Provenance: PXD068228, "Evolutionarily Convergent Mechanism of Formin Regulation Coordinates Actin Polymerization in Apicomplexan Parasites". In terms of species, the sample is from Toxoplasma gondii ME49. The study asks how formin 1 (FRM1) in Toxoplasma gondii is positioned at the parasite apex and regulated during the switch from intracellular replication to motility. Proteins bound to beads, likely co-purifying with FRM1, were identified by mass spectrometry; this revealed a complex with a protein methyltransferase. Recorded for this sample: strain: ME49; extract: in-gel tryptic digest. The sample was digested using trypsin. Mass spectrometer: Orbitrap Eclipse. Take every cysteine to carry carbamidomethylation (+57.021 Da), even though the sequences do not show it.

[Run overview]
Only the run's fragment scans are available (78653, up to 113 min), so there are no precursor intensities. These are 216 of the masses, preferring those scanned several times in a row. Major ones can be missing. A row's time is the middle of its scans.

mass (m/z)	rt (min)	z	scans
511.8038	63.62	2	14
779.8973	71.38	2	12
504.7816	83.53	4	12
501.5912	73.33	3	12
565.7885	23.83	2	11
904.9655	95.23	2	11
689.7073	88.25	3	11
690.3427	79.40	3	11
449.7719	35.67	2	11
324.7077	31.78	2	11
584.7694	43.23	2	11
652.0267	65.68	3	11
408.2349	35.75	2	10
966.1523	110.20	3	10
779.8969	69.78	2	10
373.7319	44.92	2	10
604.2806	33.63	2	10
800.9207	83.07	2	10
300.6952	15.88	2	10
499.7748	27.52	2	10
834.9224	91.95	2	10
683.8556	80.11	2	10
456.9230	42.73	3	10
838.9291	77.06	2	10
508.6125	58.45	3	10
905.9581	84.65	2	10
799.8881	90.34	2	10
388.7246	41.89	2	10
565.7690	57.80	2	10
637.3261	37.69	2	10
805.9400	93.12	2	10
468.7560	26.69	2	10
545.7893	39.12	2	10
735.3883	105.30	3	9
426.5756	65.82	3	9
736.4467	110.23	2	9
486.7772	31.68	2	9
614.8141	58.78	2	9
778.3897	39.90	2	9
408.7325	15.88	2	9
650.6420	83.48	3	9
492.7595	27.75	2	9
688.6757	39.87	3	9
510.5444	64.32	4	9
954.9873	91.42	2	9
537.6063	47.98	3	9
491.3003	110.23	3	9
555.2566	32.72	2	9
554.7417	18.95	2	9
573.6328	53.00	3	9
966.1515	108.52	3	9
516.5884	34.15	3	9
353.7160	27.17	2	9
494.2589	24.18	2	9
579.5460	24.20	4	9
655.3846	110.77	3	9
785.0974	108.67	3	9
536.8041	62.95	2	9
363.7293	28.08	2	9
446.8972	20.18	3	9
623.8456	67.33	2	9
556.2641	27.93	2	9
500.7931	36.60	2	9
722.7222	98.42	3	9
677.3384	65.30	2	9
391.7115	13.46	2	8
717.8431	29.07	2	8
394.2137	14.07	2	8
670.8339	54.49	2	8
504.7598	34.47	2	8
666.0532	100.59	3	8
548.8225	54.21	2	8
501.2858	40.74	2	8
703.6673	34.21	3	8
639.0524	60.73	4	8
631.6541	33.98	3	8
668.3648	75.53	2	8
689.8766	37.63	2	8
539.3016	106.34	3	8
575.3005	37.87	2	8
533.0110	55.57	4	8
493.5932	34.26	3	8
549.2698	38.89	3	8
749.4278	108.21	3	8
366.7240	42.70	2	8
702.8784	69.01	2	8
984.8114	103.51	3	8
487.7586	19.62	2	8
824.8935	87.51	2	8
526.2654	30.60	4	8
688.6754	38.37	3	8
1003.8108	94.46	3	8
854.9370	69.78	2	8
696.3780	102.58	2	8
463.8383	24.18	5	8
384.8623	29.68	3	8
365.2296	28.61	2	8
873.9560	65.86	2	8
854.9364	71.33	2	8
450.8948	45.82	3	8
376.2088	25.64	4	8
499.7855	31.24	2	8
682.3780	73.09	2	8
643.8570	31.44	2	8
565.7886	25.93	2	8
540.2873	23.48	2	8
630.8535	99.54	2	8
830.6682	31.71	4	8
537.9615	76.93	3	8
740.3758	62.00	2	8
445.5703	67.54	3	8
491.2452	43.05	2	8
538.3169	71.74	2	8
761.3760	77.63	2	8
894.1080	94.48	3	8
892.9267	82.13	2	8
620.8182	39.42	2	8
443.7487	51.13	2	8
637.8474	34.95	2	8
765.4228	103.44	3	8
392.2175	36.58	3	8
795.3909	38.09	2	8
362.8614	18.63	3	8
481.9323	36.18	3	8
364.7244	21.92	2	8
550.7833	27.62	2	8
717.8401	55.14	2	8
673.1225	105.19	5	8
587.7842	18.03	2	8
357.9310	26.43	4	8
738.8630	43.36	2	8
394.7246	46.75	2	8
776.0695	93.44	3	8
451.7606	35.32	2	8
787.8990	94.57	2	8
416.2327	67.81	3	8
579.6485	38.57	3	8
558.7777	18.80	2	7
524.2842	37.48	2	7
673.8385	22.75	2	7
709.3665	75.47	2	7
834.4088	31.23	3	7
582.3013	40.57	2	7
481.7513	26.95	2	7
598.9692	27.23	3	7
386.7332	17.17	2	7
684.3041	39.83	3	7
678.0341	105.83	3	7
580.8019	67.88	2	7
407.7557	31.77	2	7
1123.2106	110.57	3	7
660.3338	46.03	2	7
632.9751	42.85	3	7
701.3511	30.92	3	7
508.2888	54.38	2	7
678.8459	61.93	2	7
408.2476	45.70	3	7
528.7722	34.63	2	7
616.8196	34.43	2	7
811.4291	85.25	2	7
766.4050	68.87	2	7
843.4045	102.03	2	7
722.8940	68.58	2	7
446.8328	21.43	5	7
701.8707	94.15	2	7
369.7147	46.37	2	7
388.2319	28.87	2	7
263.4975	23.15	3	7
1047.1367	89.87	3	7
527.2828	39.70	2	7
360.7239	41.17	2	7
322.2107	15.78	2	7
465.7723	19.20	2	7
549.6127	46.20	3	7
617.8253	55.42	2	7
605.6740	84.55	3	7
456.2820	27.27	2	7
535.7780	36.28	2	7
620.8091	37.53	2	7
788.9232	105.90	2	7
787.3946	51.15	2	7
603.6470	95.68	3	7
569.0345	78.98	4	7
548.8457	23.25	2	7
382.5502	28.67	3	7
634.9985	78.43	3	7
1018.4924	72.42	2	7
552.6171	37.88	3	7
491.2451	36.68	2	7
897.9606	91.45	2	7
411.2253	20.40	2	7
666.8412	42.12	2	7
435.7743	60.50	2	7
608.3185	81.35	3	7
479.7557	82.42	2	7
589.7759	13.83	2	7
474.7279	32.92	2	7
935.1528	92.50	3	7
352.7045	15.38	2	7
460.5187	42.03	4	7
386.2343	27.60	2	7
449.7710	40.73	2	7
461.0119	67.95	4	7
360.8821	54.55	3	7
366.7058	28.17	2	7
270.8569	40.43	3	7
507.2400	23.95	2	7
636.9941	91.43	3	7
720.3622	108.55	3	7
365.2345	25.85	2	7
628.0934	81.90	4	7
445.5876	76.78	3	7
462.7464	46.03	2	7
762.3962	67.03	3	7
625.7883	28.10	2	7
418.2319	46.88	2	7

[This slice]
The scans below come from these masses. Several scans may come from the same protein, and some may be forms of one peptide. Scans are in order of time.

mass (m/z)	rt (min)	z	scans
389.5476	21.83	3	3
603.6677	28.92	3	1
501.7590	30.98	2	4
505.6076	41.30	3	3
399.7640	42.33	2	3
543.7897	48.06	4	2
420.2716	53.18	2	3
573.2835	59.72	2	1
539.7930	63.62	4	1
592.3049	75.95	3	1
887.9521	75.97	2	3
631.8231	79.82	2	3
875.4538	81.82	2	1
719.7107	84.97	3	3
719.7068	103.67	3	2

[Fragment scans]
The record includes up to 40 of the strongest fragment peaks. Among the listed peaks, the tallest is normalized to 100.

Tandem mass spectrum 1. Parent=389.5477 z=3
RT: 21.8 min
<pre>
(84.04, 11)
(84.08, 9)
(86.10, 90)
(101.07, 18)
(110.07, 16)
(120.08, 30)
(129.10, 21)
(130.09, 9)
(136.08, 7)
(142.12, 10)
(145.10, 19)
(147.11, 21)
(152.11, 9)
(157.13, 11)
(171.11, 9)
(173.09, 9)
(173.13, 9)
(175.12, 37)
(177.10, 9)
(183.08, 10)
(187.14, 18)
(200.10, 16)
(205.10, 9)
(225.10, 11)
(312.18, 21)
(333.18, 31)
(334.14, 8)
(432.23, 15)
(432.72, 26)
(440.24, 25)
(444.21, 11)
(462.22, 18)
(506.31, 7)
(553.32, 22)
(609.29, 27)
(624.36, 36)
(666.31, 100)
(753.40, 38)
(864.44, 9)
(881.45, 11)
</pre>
Ranking:
* LTAQEALQHR, 99%
From: non-specific serine/threonine protein kinase (TGRH88_004410, A0A7J6KFD6)
What each peak is: 84.04 E-H2O immonium | 86.10 L/I immonium | 101.07 Q immonium | 110.07 H immonium | 145.10 internal TA-CO | 173.09 internal TA | 175.12 y1 | 187.14 a2 | 200.10 internal AQ | 312.18 y2 | 432.23 y7-H2O^2 | 432.72 y7-NH3^2 | 440.24 y3 | 553.32 y4 | 624.36 y5 | 753.40 y6 | 864.44 y7-NH3

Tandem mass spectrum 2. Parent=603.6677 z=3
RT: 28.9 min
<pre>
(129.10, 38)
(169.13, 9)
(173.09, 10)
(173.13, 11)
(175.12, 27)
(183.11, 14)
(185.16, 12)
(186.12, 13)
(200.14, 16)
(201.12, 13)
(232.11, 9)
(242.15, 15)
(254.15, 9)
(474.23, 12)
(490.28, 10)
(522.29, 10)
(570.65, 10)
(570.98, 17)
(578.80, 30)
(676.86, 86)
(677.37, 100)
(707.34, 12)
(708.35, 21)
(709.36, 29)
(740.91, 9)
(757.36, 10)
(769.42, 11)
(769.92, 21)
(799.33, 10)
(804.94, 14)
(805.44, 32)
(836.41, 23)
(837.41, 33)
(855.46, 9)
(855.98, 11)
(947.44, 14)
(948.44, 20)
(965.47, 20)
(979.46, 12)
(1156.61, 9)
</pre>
Ranking:
* VTAGKPVPIVEEEERR, 90%
From: non-specific serine/threonine protein kinase (TGRH88_004410, A0A7J6KFD6)
What each peak is: 173.13 a2 | 175.12 y1 | 183.11 b2-H2O | 201.12 b2 | 254.15 b3-H2O | 570.65 y15^3 | 570.98 y15^3 iso1 | 578.80 y9^2 | 676.86 y11^2 | 677.37 y11^2 iso1 | 740.91 y12^2 | 769.42 y13^2 | 804.94 y14^2 | 855.46 y15^2 | 1156.61 y9

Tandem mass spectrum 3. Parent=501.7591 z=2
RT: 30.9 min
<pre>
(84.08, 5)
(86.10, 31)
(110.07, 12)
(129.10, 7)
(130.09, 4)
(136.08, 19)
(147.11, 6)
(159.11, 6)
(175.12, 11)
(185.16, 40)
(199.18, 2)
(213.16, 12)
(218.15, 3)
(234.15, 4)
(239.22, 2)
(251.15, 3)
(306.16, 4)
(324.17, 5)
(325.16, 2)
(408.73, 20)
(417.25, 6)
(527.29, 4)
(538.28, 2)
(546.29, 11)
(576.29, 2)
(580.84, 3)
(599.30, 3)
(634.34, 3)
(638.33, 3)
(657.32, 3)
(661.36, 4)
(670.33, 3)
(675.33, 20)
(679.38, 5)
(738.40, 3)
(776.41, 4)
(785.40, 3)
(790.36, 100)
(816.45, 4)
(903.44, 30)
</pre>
Ranking:
* VLDEEIER, 99%
From: Sodium/hydrogen exchanger NHE2 (TGME49_299060, A0A125YQE3)
What each peak is: 86.10 L/I immonium | 175.12 y1 | 185.16 a2 | 213.16 b2 | 417.25 y3 | 546.29 y4 | 657.32 y5-H2O | 675.33 y5 | 790.36 y6 | 903.44 y7

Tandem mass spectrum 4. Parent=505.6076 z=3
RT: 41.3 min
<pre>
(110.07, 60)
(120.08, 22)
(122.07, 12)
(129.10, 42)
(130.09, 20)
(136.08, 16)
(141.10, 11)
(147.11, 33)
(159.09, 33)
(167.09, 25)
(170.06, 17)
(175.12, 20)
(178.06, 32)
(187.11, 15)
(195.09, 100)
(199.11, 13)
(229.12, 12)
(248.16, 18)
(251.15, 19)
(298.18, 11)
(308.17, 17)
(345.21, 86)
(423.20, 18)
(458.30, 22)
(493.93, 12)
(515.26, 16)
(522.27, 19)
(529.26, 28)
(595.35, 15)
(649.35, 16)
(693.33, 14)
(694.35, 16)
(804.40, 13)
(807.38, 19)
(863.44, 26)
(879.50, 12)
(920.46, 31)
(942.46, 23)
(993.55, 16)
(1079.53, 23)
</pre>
Ranking:
* GHLDVNGNLHIPTK, 99%
From: Sodium/hydrogen exchanger NHE2 (TGME49_299060, A0A125YQE3)
What each peak is: 110.07 H immonium | 129.10 y1-H2O | 130.09 y1-NH3 | 147.11 y1 | 167.09 a2 | 195.09 b2 | 199.11 internal PT | 229.12 internal LD | 248.16 y2 | 251.15 internal HL | 298.18 y5^2 | 308.17 b3 | 345.21 y3 | 423.20 b4 | 458.30 y4 | 522.27 b5 | 529.26 b10^2 | 595.35 y5 | 693.33 b7 | 807.38 b8 | 879.50 y8 | 920.46 b9 | 993.55 y9

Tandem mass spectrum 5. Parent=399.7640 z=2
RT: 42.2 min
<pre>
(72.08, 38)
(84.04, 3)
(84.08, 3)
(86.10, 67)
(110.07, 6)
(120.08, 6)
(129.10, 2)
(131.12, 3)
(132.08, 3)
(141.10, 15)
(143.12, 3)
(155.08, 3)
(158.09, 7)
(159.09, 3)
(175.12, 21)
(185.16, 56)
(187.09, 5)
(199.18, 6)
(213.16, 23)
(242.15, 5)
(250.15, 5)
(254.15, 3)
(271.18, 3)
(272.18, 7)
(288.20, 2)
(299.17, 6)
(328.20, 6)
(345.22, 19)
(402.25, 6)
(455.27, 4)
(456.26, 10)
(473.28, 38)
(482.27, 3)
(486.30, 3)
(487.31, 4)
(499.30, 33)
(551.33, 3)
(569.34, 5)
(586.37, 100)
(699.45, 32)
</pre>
Ranking:
* VLLQGIR, 99%
From: Sodium/hydrogen exchanger NHE2 (TGME49_299060, A0A125YQE3)
What each peak is: 72.08 V immonium | 84.04 Q-NH3 immonium | 86.10 L/I immonium | 158.09 y1-NH3 | 175.12 y1 | 185.16 a2 | 213.16 b2 | 242.15 internal LQ | 271.18 y2-NH3 | 288.20 y2 | 299.17 internal LQG | 328.20 y3-NH3 | 345.22 y3 | 455.27 y4-H2O | 456.26 y4-NH3 | 473.28 y4 | 569.34 y5-NH3 | 586.37 y5 | 699.45 y6

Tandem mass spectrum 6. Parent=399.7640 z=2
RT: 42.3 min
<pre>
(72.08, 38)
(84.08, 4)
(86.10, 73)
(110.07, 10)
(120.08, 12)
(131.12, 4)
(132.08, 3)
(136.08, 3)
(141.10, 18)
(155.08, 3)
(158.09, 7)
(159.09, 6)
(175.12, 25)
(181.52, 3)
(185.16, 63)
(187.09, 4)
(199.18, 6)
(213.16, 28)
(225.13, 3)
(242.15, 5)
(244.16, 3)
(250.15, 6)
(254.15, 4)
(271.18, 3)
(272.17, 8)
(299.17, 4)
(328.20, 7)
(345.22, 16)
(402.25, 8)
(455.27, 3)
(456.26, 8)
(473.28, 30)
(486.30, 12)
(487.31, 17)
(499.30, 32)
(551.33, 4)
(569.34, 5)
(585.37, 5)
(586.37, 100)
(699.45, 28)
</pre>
Same precursor as scan 5 and at about the same time. The peaks in common include that scan's b2, y1, y3, y4, y5 and y6.
Ranking:
* VLLQGIR, 99%
From: Sodium/hydrogen exchanger NHE2 (TGME49_299060, A0A125YQE3)
What each peak is: 72.08 V immonium | 86.10 L/I immonium | 158.09 y1-NH3 | 175.12 y1 | 185.16 a2 | 213.16 b2 | 242.15 internal LQ | 271.18 y2-NH3 | 299.17 internal LQG | 328.20 y3-NH3 | 345.22 y3 | 455.27 y4-H2O | 456.26 y4-NH3 | 473.28 y4 | 569.34 y5-NH3 | 586.37 y5 | 699.45 y6

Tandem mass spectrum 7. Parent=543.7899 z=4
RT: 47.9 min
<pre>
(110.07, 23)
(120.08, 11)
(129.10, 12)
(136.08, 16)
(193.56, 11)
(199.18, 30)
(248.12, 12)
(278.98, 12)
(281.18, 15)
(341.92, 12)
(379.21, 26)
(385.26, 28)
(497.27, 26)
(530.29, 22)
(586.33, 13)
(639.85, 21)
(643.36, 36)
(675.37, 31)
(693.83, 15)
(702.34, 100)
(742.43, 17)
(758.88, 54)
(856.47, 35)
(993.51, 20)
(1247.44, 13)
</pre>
Ranking:
* LQHPLSM[Oxidation]ATALHNVGNSPLR, 90%
From: non-specific serine/threonine protein kinase (TGRH88_004410, A0A7J6KFD6)
What each peak is: 110.07 H immonium | 379.21 b3 | 385.26 y3 | 497.27 y9^2 | 586.33 y5 | 639.85 y12^2 | 643.36 y6 | 675.37 y13^2 | 742.43 y7 | 856.47 y8 | 993.51 y9

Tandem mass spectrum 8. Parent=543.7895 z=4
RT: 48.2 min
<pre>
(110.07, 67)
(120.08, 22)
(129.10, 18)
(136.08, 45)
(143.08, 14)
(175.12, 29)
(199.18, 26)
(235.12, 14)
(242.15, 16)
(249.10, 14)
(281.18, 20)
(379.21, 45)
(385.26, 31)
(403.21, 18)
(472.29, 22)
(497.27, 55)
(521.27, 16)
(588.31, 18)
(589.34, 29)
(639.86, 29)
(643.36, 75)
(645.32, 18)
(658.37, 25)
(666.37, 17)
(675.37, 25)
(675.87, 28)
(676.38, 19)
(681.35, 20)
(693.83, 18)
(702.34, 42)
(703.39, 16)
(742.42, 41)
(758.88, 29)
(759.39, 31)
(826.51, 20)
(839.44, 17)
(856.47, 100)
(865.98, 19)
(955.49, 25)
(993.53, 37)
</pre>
The same precursor as scan 7 and at about the same time. The peaks in common include that scan's y3, y6, y7, y8, y9, y9^2, y12^2 and y13^2.
Ranking:
* LQHPLSM[Oxidation]ATALHNVGNSPLR, 99%
From: non-specific serine/threonine protein kinase (TGRH88_004410, A0A7J6KFD6)
What each peak is: 110.07 H immonium | 175.12 y1 | 235.12 internal HP | 242.15 b2 | 379.21 b3 | 385.26 y3 | 403.21 b7-H2O^2 | 472.29 y4 | 497.27 y9^2 | 589.34 y11^2 | 639.86 y12^2 | 643.36 y6 | 658.37 b6-H2O | 666.37 y13-H2O^2 | 675.37 y13^2 | 675.87 y13^2 iso1 | 676.38 b6 | 742.42 y7 | 839.44 y8-NH3 | 856.47 y8 | 993.53 y9

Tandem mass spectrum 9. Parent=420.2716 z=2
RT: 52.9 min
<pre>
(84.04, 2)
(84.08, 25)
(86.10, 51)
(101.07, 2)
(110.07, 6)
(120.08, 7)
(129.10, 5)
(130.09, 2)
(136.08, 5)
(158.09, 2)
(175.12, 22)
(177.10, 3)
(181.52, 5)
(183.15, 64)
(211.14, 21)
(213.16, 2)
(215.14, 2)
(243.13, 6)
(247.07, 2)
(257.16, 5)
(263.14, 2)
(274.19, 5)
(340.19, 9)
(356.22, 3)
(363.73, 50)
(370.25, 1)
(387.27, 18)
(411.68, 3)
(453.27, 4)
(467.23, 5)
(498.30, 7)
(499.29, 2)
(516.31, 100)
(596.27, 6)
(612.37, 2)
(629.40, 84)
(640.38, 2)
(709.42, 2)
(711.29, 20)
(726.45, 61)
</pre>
Ranking:
* IPIEIVR, 99%
From: non-specific serine/threonine protein kinase (TGRH88_004410, A0A7J6KFD6)
What each peak is: 84.04 E-H2O immonium | 86.10 L/I immonium | 158.09 y1-NH3 | 175.12 y1 | 183.15 a2 | 211.14 b2 | 213.16 internal IV | 215.14 internal IE-CO | 243.13 internal IE | 257.16 y2-NH3 | 274.19 y2 | 340.19 internal PIE | 356.22 internal IEI | 363.73 y6^2 | 370.25 y3-NH3 | 387.27 y3 | 453.27 b4 | 498.30 y4-H2O | 499.29 y4-NH3 | 516.31 y4 | 612.37 y5-NH3 | 629.40 y5 | 726.45 y6

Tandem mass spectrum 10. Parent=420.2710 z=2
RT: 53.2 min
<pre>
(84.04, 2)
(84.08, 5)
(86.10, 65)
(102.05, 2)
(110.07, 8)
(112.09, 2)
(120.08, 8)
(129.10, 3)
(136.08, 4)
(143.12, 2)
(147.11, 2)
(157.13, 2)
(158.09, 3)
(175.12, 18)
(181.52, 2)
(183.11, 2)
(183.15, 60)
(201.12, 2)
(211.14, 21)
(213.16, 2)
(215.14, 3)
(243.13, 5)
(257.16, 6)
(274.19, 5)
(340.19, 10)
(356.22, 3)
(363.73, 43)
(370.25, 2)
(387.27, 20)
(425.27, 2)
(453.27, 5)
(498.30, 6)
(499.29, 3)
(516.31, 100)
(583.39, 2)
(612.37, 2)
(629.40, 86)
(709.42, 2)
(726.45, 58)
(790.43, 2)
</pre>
The same precursor as scan 9 and at about the same time. The peaks in common include scan 9's b4, y1, y2, y3, y4, y5, y6 and y6^2.
Ranking:
* IPIEIVR, 99%
From: non-specific serine/threonine protein kinase (TGRH88_004410, A0A7J6KFD6)
What each peak is: 84.04 E-H2O immonium | 86.10 L/I immonium | 102.05 E immonium | 112.09 R-NH3 immonium | 158.09 y1-NH3 | 175.12 y1 | 183.15 a2 | 211.14 b2 | 213.16 internal IV | 215.14 internal IE-CO | 243.13 internal IE | 257.16 y2-NH3 | 274.19 y2 | 340.19 internal PIE | 356.22 internal IEI | 363.73 y6^2 | 370.25 y3-NH3 | 387.27 y3 | 453.27 b4 | 498.30 y4-H2O | 499.29 y4-NH3 | 516.31 y4 | 612.37 y5-NH3 | 629.40 y5 | 709.42 y6-NH3 | 726.45 y6

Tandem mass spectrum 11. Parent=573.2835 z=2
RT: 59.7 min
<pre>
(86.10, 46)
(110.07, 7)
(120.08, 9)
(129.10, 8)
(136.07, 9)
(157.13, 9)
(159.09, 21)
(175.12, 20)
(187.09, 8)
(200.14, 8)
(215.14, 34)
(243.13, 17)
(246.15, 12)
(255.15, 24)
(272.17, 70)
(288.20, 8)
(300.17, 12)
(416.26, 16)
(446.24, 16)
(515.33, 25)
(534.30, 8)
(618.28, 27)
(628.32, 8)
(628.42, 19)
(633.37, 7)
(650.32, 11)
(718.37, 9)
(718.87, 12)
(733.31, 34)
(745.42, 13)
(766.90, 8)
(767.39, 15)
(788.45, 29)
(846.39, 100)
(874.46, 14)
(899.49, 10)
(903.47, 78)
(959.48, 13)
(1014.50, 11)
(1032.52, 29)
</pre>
Ranking:
* WILDGDAEAR, 99%
From: non-specific serine/threonine protein kinase (TGRH88_004410, A0A7J6KFD6)
What each peak is: 86.10 L/I immonium | 159.09 W immonium | 175.12 y1 | 246.15 y2 | 272.17 a2 | 300.17 b2 | 446.24 y4 | 618.28 y6 | 733.31 y7 | 846.39 y8 | 959.48 y9

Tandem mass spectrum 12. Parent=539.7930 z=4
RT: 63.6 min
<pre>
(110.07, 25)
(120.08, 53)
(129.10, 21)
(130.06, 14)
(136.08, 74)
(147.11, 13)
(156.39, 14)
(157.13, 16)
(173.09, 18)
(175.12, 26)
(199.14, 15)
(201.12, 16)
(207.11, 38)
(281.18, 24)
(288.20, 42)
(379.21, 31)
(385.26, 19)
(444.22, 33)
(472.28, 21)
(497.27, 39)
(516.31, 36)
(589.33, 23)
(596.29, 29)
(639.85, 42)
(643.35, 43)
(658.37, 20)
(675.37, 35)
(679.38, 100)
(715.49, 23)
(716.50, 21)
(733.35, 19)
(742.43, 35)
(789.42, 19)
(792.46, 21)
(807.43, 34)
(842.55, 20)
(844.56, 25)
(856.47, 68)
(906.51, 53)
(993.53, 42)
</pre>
Compared with scan 8, this peptide measures about 15.99 Da lighter. Recurring here: scan 8's y6, y7, y8, y9, y9^2, y11^2, y12^2 and y13^2.
Ranking:
* LQHPLSMATALHNVGNSPLR, 99%
From: non-specific serine/threonine protein kinase (TGRH88_004410, A0A7J6KFD6)
What each peak is: 110.07 H immonium | 173.09 internal AT | 175.12 y1 | 201.12 internal LS | 288.20 y2 | 379.21 b3 | 385.26 y3 | 472.28 y4 | 497.27 y9^2 | 589.33 y11^2 | 639.85 y12^2 | 643.35 y6 | 658.37 b6-H2O | 675.37 y13^2 | 742.43 y7 | 789.42 b7-H2O | 807.43 b7 | 856.47 y8 | 993.53 y9

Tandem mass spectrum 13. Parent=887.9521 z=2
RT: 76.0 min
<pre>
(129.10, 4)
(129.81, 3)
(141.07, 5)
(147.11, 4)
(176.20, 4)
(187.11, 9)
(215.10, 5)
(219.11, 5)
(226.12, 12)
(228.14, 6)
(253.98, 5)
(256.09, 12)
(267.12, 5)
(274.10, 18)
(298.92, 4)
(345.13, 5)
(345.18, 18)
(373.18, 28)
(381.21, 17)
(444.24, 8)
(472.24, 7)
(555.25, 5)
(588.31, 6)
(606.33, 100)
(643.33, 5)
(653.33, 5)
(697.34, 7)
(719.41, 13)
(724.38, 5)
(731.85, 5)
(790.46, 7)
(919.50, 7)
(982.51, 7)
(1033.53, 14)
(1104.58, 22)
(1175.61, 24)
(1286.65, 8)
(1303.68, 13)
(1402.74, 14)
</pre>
Ranking:
* GTDVVQAANEALPQFSK, 99%
From: Sodium/hydrogen exchanger NHE2 (TGME49_299060, A0A125YQE3)
What each peak is: 129.10 y1-H2O | 141.07 b2-H2O | 147.11 y1 | 187.11 internal DV-CO | 215.10 internal DV | 226.12 internal PQ | 228.14 internal VQ | 256.09 b3-H2O | 274.10 b3 | 345.18 a4 | 373.18 b4 | 381.21 y3 | 472.24 b5 | 588.31 y11^2 | 606.33 y5 | 643.33 y12-H2O^2 | 653.33 b7-H2O | 719.41 y6 | 790.46 y7 | 919.50 y8 | 1033.53 y9 | 1104.58 y10 | 1175.61 y11 | 1286.65 y12-NH3 | 1303.68 y12 | 1402.74 y13

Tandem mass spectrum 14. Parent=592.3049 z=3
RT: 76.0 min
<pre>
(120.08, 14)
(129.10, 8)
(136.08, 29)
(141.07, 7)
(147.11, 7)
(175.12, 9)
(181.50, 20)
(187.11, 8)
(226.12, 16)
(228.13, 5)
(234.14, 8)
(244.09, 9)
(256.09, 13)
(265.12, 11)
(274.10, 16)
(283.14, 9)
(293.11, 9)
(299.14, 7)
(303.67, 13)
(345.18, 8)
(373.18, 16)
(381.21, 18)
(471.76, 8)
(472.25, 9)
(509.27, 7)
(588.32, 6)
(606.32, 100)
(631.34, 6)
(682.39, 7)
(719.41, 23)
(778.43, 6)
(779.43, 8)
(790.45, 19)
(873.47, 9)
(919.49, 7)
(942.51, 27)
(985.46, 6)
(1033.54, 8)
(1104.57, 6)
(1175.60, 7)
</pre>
Same neutral mass as scan 13, in a different charge state and at about the same time. Recurring here: that scan's y5, y6, y7, y8, y9, y10, y11 and y11^2.
Ranking:
* GTDVVQAANEALPQFSK, 99%
From: Sodium/hydrogen exchanger NHE2 (TGME49_299060, A0A125YQE3)
What each peak is: 120.08 F immonium | 129.10 y1-H2O | 141.07 b2-H2O | 147.11 y1 | 226.12 internal PQ | 228.13 internal VQ | 234.14 y2 | 244.09 internal NE | 256.09 b3-H2O | 274.10 b3 | 303.67 y5^2 | 345.18 a4 | 373.18 b4 | 381.21 y3 | 509.27 y4 | 588.32 y11^2 | 606.32 y5 | 719.41 y6 | 790.45 y7 | 919.49 y8 | 985.46 b10 | 1033.54 y9 | 1104.57 y10 | 1175.60 y11

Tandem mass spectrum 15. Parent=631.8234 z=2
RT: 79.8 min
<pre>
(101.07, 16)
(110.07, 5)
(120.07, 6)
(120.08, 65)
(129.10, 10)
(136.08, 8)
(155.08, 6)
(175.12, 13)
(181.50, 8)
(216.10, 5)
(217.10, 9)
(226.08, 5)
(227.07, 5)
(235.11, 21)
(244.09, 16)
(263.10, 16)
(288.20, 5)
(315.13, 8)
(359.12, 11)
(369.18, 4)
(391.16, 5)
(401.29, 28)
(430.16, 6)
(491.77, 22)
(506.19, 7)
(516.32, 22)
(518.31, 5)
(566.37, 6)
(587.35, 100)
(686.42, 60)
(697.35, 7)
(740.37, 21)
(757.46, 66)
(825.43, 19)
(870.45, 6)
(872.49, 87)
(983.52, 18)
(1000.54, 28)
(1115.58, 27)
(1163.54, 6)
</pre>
Ranking:
* FDQDAVADILR, 99%
From: non-specific serine/threonine protein kinase (TGRH88_004410, A0A7J6KFD6)
What each peak is: 101.07 Q immonium | 120.08 F immonium | 175.12 y1 | 216.10 internal DQ-CO | 235.11 a2 | 244.09 internal DQ | 263.10 b2 | 288.20 y2 | 315.13 internal QDA | 359.12 internal DQD | 391.16 b3 | 401.29 y3 | 430.16 internal DQDA | 491.77 y9-H2O^2 | 506.19 b4 | 516.32 y4 | 587.35 y5 | 686.42 y6 | 757.46 y7 | 872.49 y8 | 983.52 y9-NH3 | 1000.54 y9 | 1115.58 y10

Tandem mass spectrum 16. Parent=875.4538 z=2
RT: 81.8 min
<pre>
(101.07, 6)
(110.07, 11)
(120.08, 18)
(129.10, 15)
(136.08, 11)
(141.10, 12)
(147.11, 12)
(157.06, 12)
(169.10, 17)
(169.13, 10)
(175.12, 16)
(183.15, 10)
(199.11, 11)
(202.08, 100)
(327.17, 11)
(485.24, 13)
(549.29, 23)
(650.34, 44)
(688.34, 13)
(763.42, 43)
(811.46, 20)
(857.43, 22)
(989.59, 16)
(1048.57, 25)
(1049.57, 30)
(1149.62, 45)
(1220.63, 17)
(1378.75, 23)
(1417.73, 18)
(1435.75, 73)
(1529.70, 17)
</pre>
Ranking:
* SNIGGTACLLLTSTVDK, 99%
From: Sodium/hydrogen exchanger NHE2 (TGME49_299060, A0A125YQE3)
What each peak is: 129.10 y1-H2O | 147.11 y1 | 202.08 b2 | 549.29 y5 | 650.34 y6 | 763.42 y7 | 989.59 y9 | 1149.62 y10 | 1220.63 y11 | 1417.73 y14-H2O | 1435.75 y14

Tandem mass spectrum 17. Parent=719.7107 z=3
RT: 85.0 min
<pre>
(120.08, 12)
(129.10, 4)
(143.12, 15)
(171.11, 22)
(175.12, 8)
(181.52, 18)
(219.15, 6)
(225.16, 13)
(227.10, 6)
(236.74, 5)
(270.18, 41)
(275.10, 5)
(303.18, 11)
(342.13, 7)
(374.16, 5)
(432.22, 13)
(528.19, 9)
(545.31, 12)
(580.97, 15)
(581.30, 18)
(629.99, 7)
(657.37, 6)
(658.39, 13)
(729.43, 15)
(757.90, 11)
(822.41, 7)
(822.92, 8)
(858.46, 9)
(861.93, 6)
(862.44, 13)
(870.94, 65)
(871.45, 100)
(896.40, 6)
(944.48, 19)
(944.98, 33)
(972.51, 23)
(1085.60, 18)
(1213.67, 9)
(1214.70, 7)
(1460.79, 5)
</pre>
Ranking:
* GLVFPEDADKLNEALIEQR, 99%
From: Sodium/hydrogen exchanger NHE2 (TGME49_299060, A0A125YQE3)
What each peak is: 120.08 F immonium | 143.12 a2 | 171.11 b2 | 175.12 y1 | 227.10 internal PE | 270.18 b3 | 303.18 y2 | 342.13 internal PED | 432.22 y3 | 528.19 internal PEDAD | 545.31 y4 | 629.99 y16^3 | 658.39 y5 | 729.43 y6 | 757.90 y13^2 | 822.41 y14^2 | 822.92 y14^2 iso1 | 858.46 y7 | 862.44 y15-NH3^2 | 870.94 y15^2 | 871.45 y15^2 iso1 | 944.48 y16^2 | 944.98 y16^2 iso1 | 972.51 y8 | 1085.60 y9

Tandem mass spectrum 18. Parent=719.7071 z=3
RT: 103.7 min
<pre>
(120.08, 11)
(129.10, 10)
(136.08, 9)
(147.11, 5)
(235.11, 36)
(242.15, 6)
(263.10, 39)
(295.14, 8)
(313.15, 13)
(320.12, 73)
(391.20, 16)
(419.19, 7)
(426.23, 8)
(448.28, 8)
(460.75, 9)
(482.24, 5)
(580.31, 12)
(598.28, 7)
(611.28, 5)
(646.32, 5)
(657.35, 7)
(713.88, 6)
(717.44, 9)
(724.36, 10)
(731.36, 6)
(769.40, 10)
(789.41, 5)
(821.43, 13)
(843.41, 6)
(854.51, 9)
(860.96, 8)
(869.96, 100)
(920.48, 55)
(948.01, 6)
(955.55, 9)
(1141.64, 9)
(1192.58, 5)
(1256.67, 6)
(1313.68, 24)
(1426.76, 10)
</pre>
Ranking:
* DFGVPSQLGDWTHGLVSTIK, 99%
From: Sodium/hydrogen exchanger NHE2 (TGME49_299060, A0A125YQE3)
What each peak is: 120.08 F immonium | 129.10 y1-H2O | 147.11 y1 | 235.11 a2 | 242.15 internal QL | 263.10 b2 | 295.14 internal PSQ-H2O | 313.15 internal PSQ | 320.12 b3 | 391.20 a4 | 419.19 b4 | 426.23 internal PSQL | 448.28 y4 | 598.28 internal PSQLGD | 657.35 y12^2 | 713.88 y13^2 | 717.44 y7 | 769.40 y14-NH3^2 | 821.43 y15^2 | 854.51 y8 | 860.96 y16-H2O^2 | 869.96 y16^2 | 955.55 y9 | 1141.64 y10 | 1256.67 y11 | 1313.68 y12 | 1426.76 y13

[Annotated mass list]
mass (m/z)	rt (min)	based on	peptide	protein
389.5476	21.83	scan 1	LTAQEALQHR	non-specific serine/threonine protein kinase (A0A7J6KFD6)
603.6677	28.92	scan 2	VTAGKPVPIVEEEERR	non-specific serine/threonine protein kinase (A0A7J6KFD6)
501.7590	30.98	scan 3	VLDEEIER	Sodium/hydrogen exchanger NHE2 (A0A125YQE3)
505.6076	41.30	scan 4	GHLDVNGNLHIPTK	Sodium/hydrogen exchanger NHE2 (A0A125YQE3)
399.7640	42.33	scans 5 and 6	VLLQGIR	Sodium/hydrogen exchanger NHE2 (A0A125YQE3)
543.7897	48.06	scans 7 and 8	LQHPLSM[Oxidation]ATALHNVGNSPLR	non-specific serine/threonine protein kinase (A0A7J6KFD6)
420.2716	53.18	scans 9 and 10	IPIEIVR	non-specific serine/threonine protein kinase (A0A7J6KFD6)
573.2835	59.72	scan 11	WILDGDAEAR	non-specific serine/threonine protein kinase (A0A7J6KFD6)
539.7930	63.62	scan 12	LQHPLSMATALHNVGNSPLR	non-specific serine/threonine protein kinase (A0A7J6KFD6)
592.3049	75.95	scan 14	GTDVVQAANEALPQFSK	Sodium/hydrogen exchanger NHE2 (A0A125YQE3)
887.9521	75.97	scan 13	GTDVVQAANEALPQFSK	Sodium/hydrogen exchanger NHE2 (A0A125YQE3)
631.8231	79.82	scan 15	FDQDAVADILR	non-specific serine/threonine protein kinase (A0A7J6KFD6)
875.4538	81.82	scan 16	SNIGGTACLLLTSTVDK	Sodium/hydrogen exchanger NHE2 (A0A125YQE3)
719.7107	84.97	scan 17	GLVFPEDADKLNEALIEQR	Sodium/hydrogen exchanger NHE2 (A0A125YQE3)
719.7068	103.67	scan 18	DFGVPSQLGDWTHGLVSTIK	Sodium/hydrogen exchanger NHE2 (A0A125YQE3)

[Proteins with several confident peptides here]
- Scans 1, 2, 7, 8, 9, 10, 11, 12 and 15: 6 peptides of non-specific serine/threonine protein kinase (TGRH88_004410, A0A7J6KFD6). These scans cover residues 327-346, 354-360, 366-381, 391-410 and 468-478 of its 567 residues.
- Scans 3, 4, 5, 6, 13, 14, 16, 17 and 18: 7 peptides of Sodium/hydrogen exchanger NHE2 (TGME49_299060, A0A125YQE3). These scans cover residues 92-98, 491-521, 552-571, 631-647 and 789-815 of its 823 residues.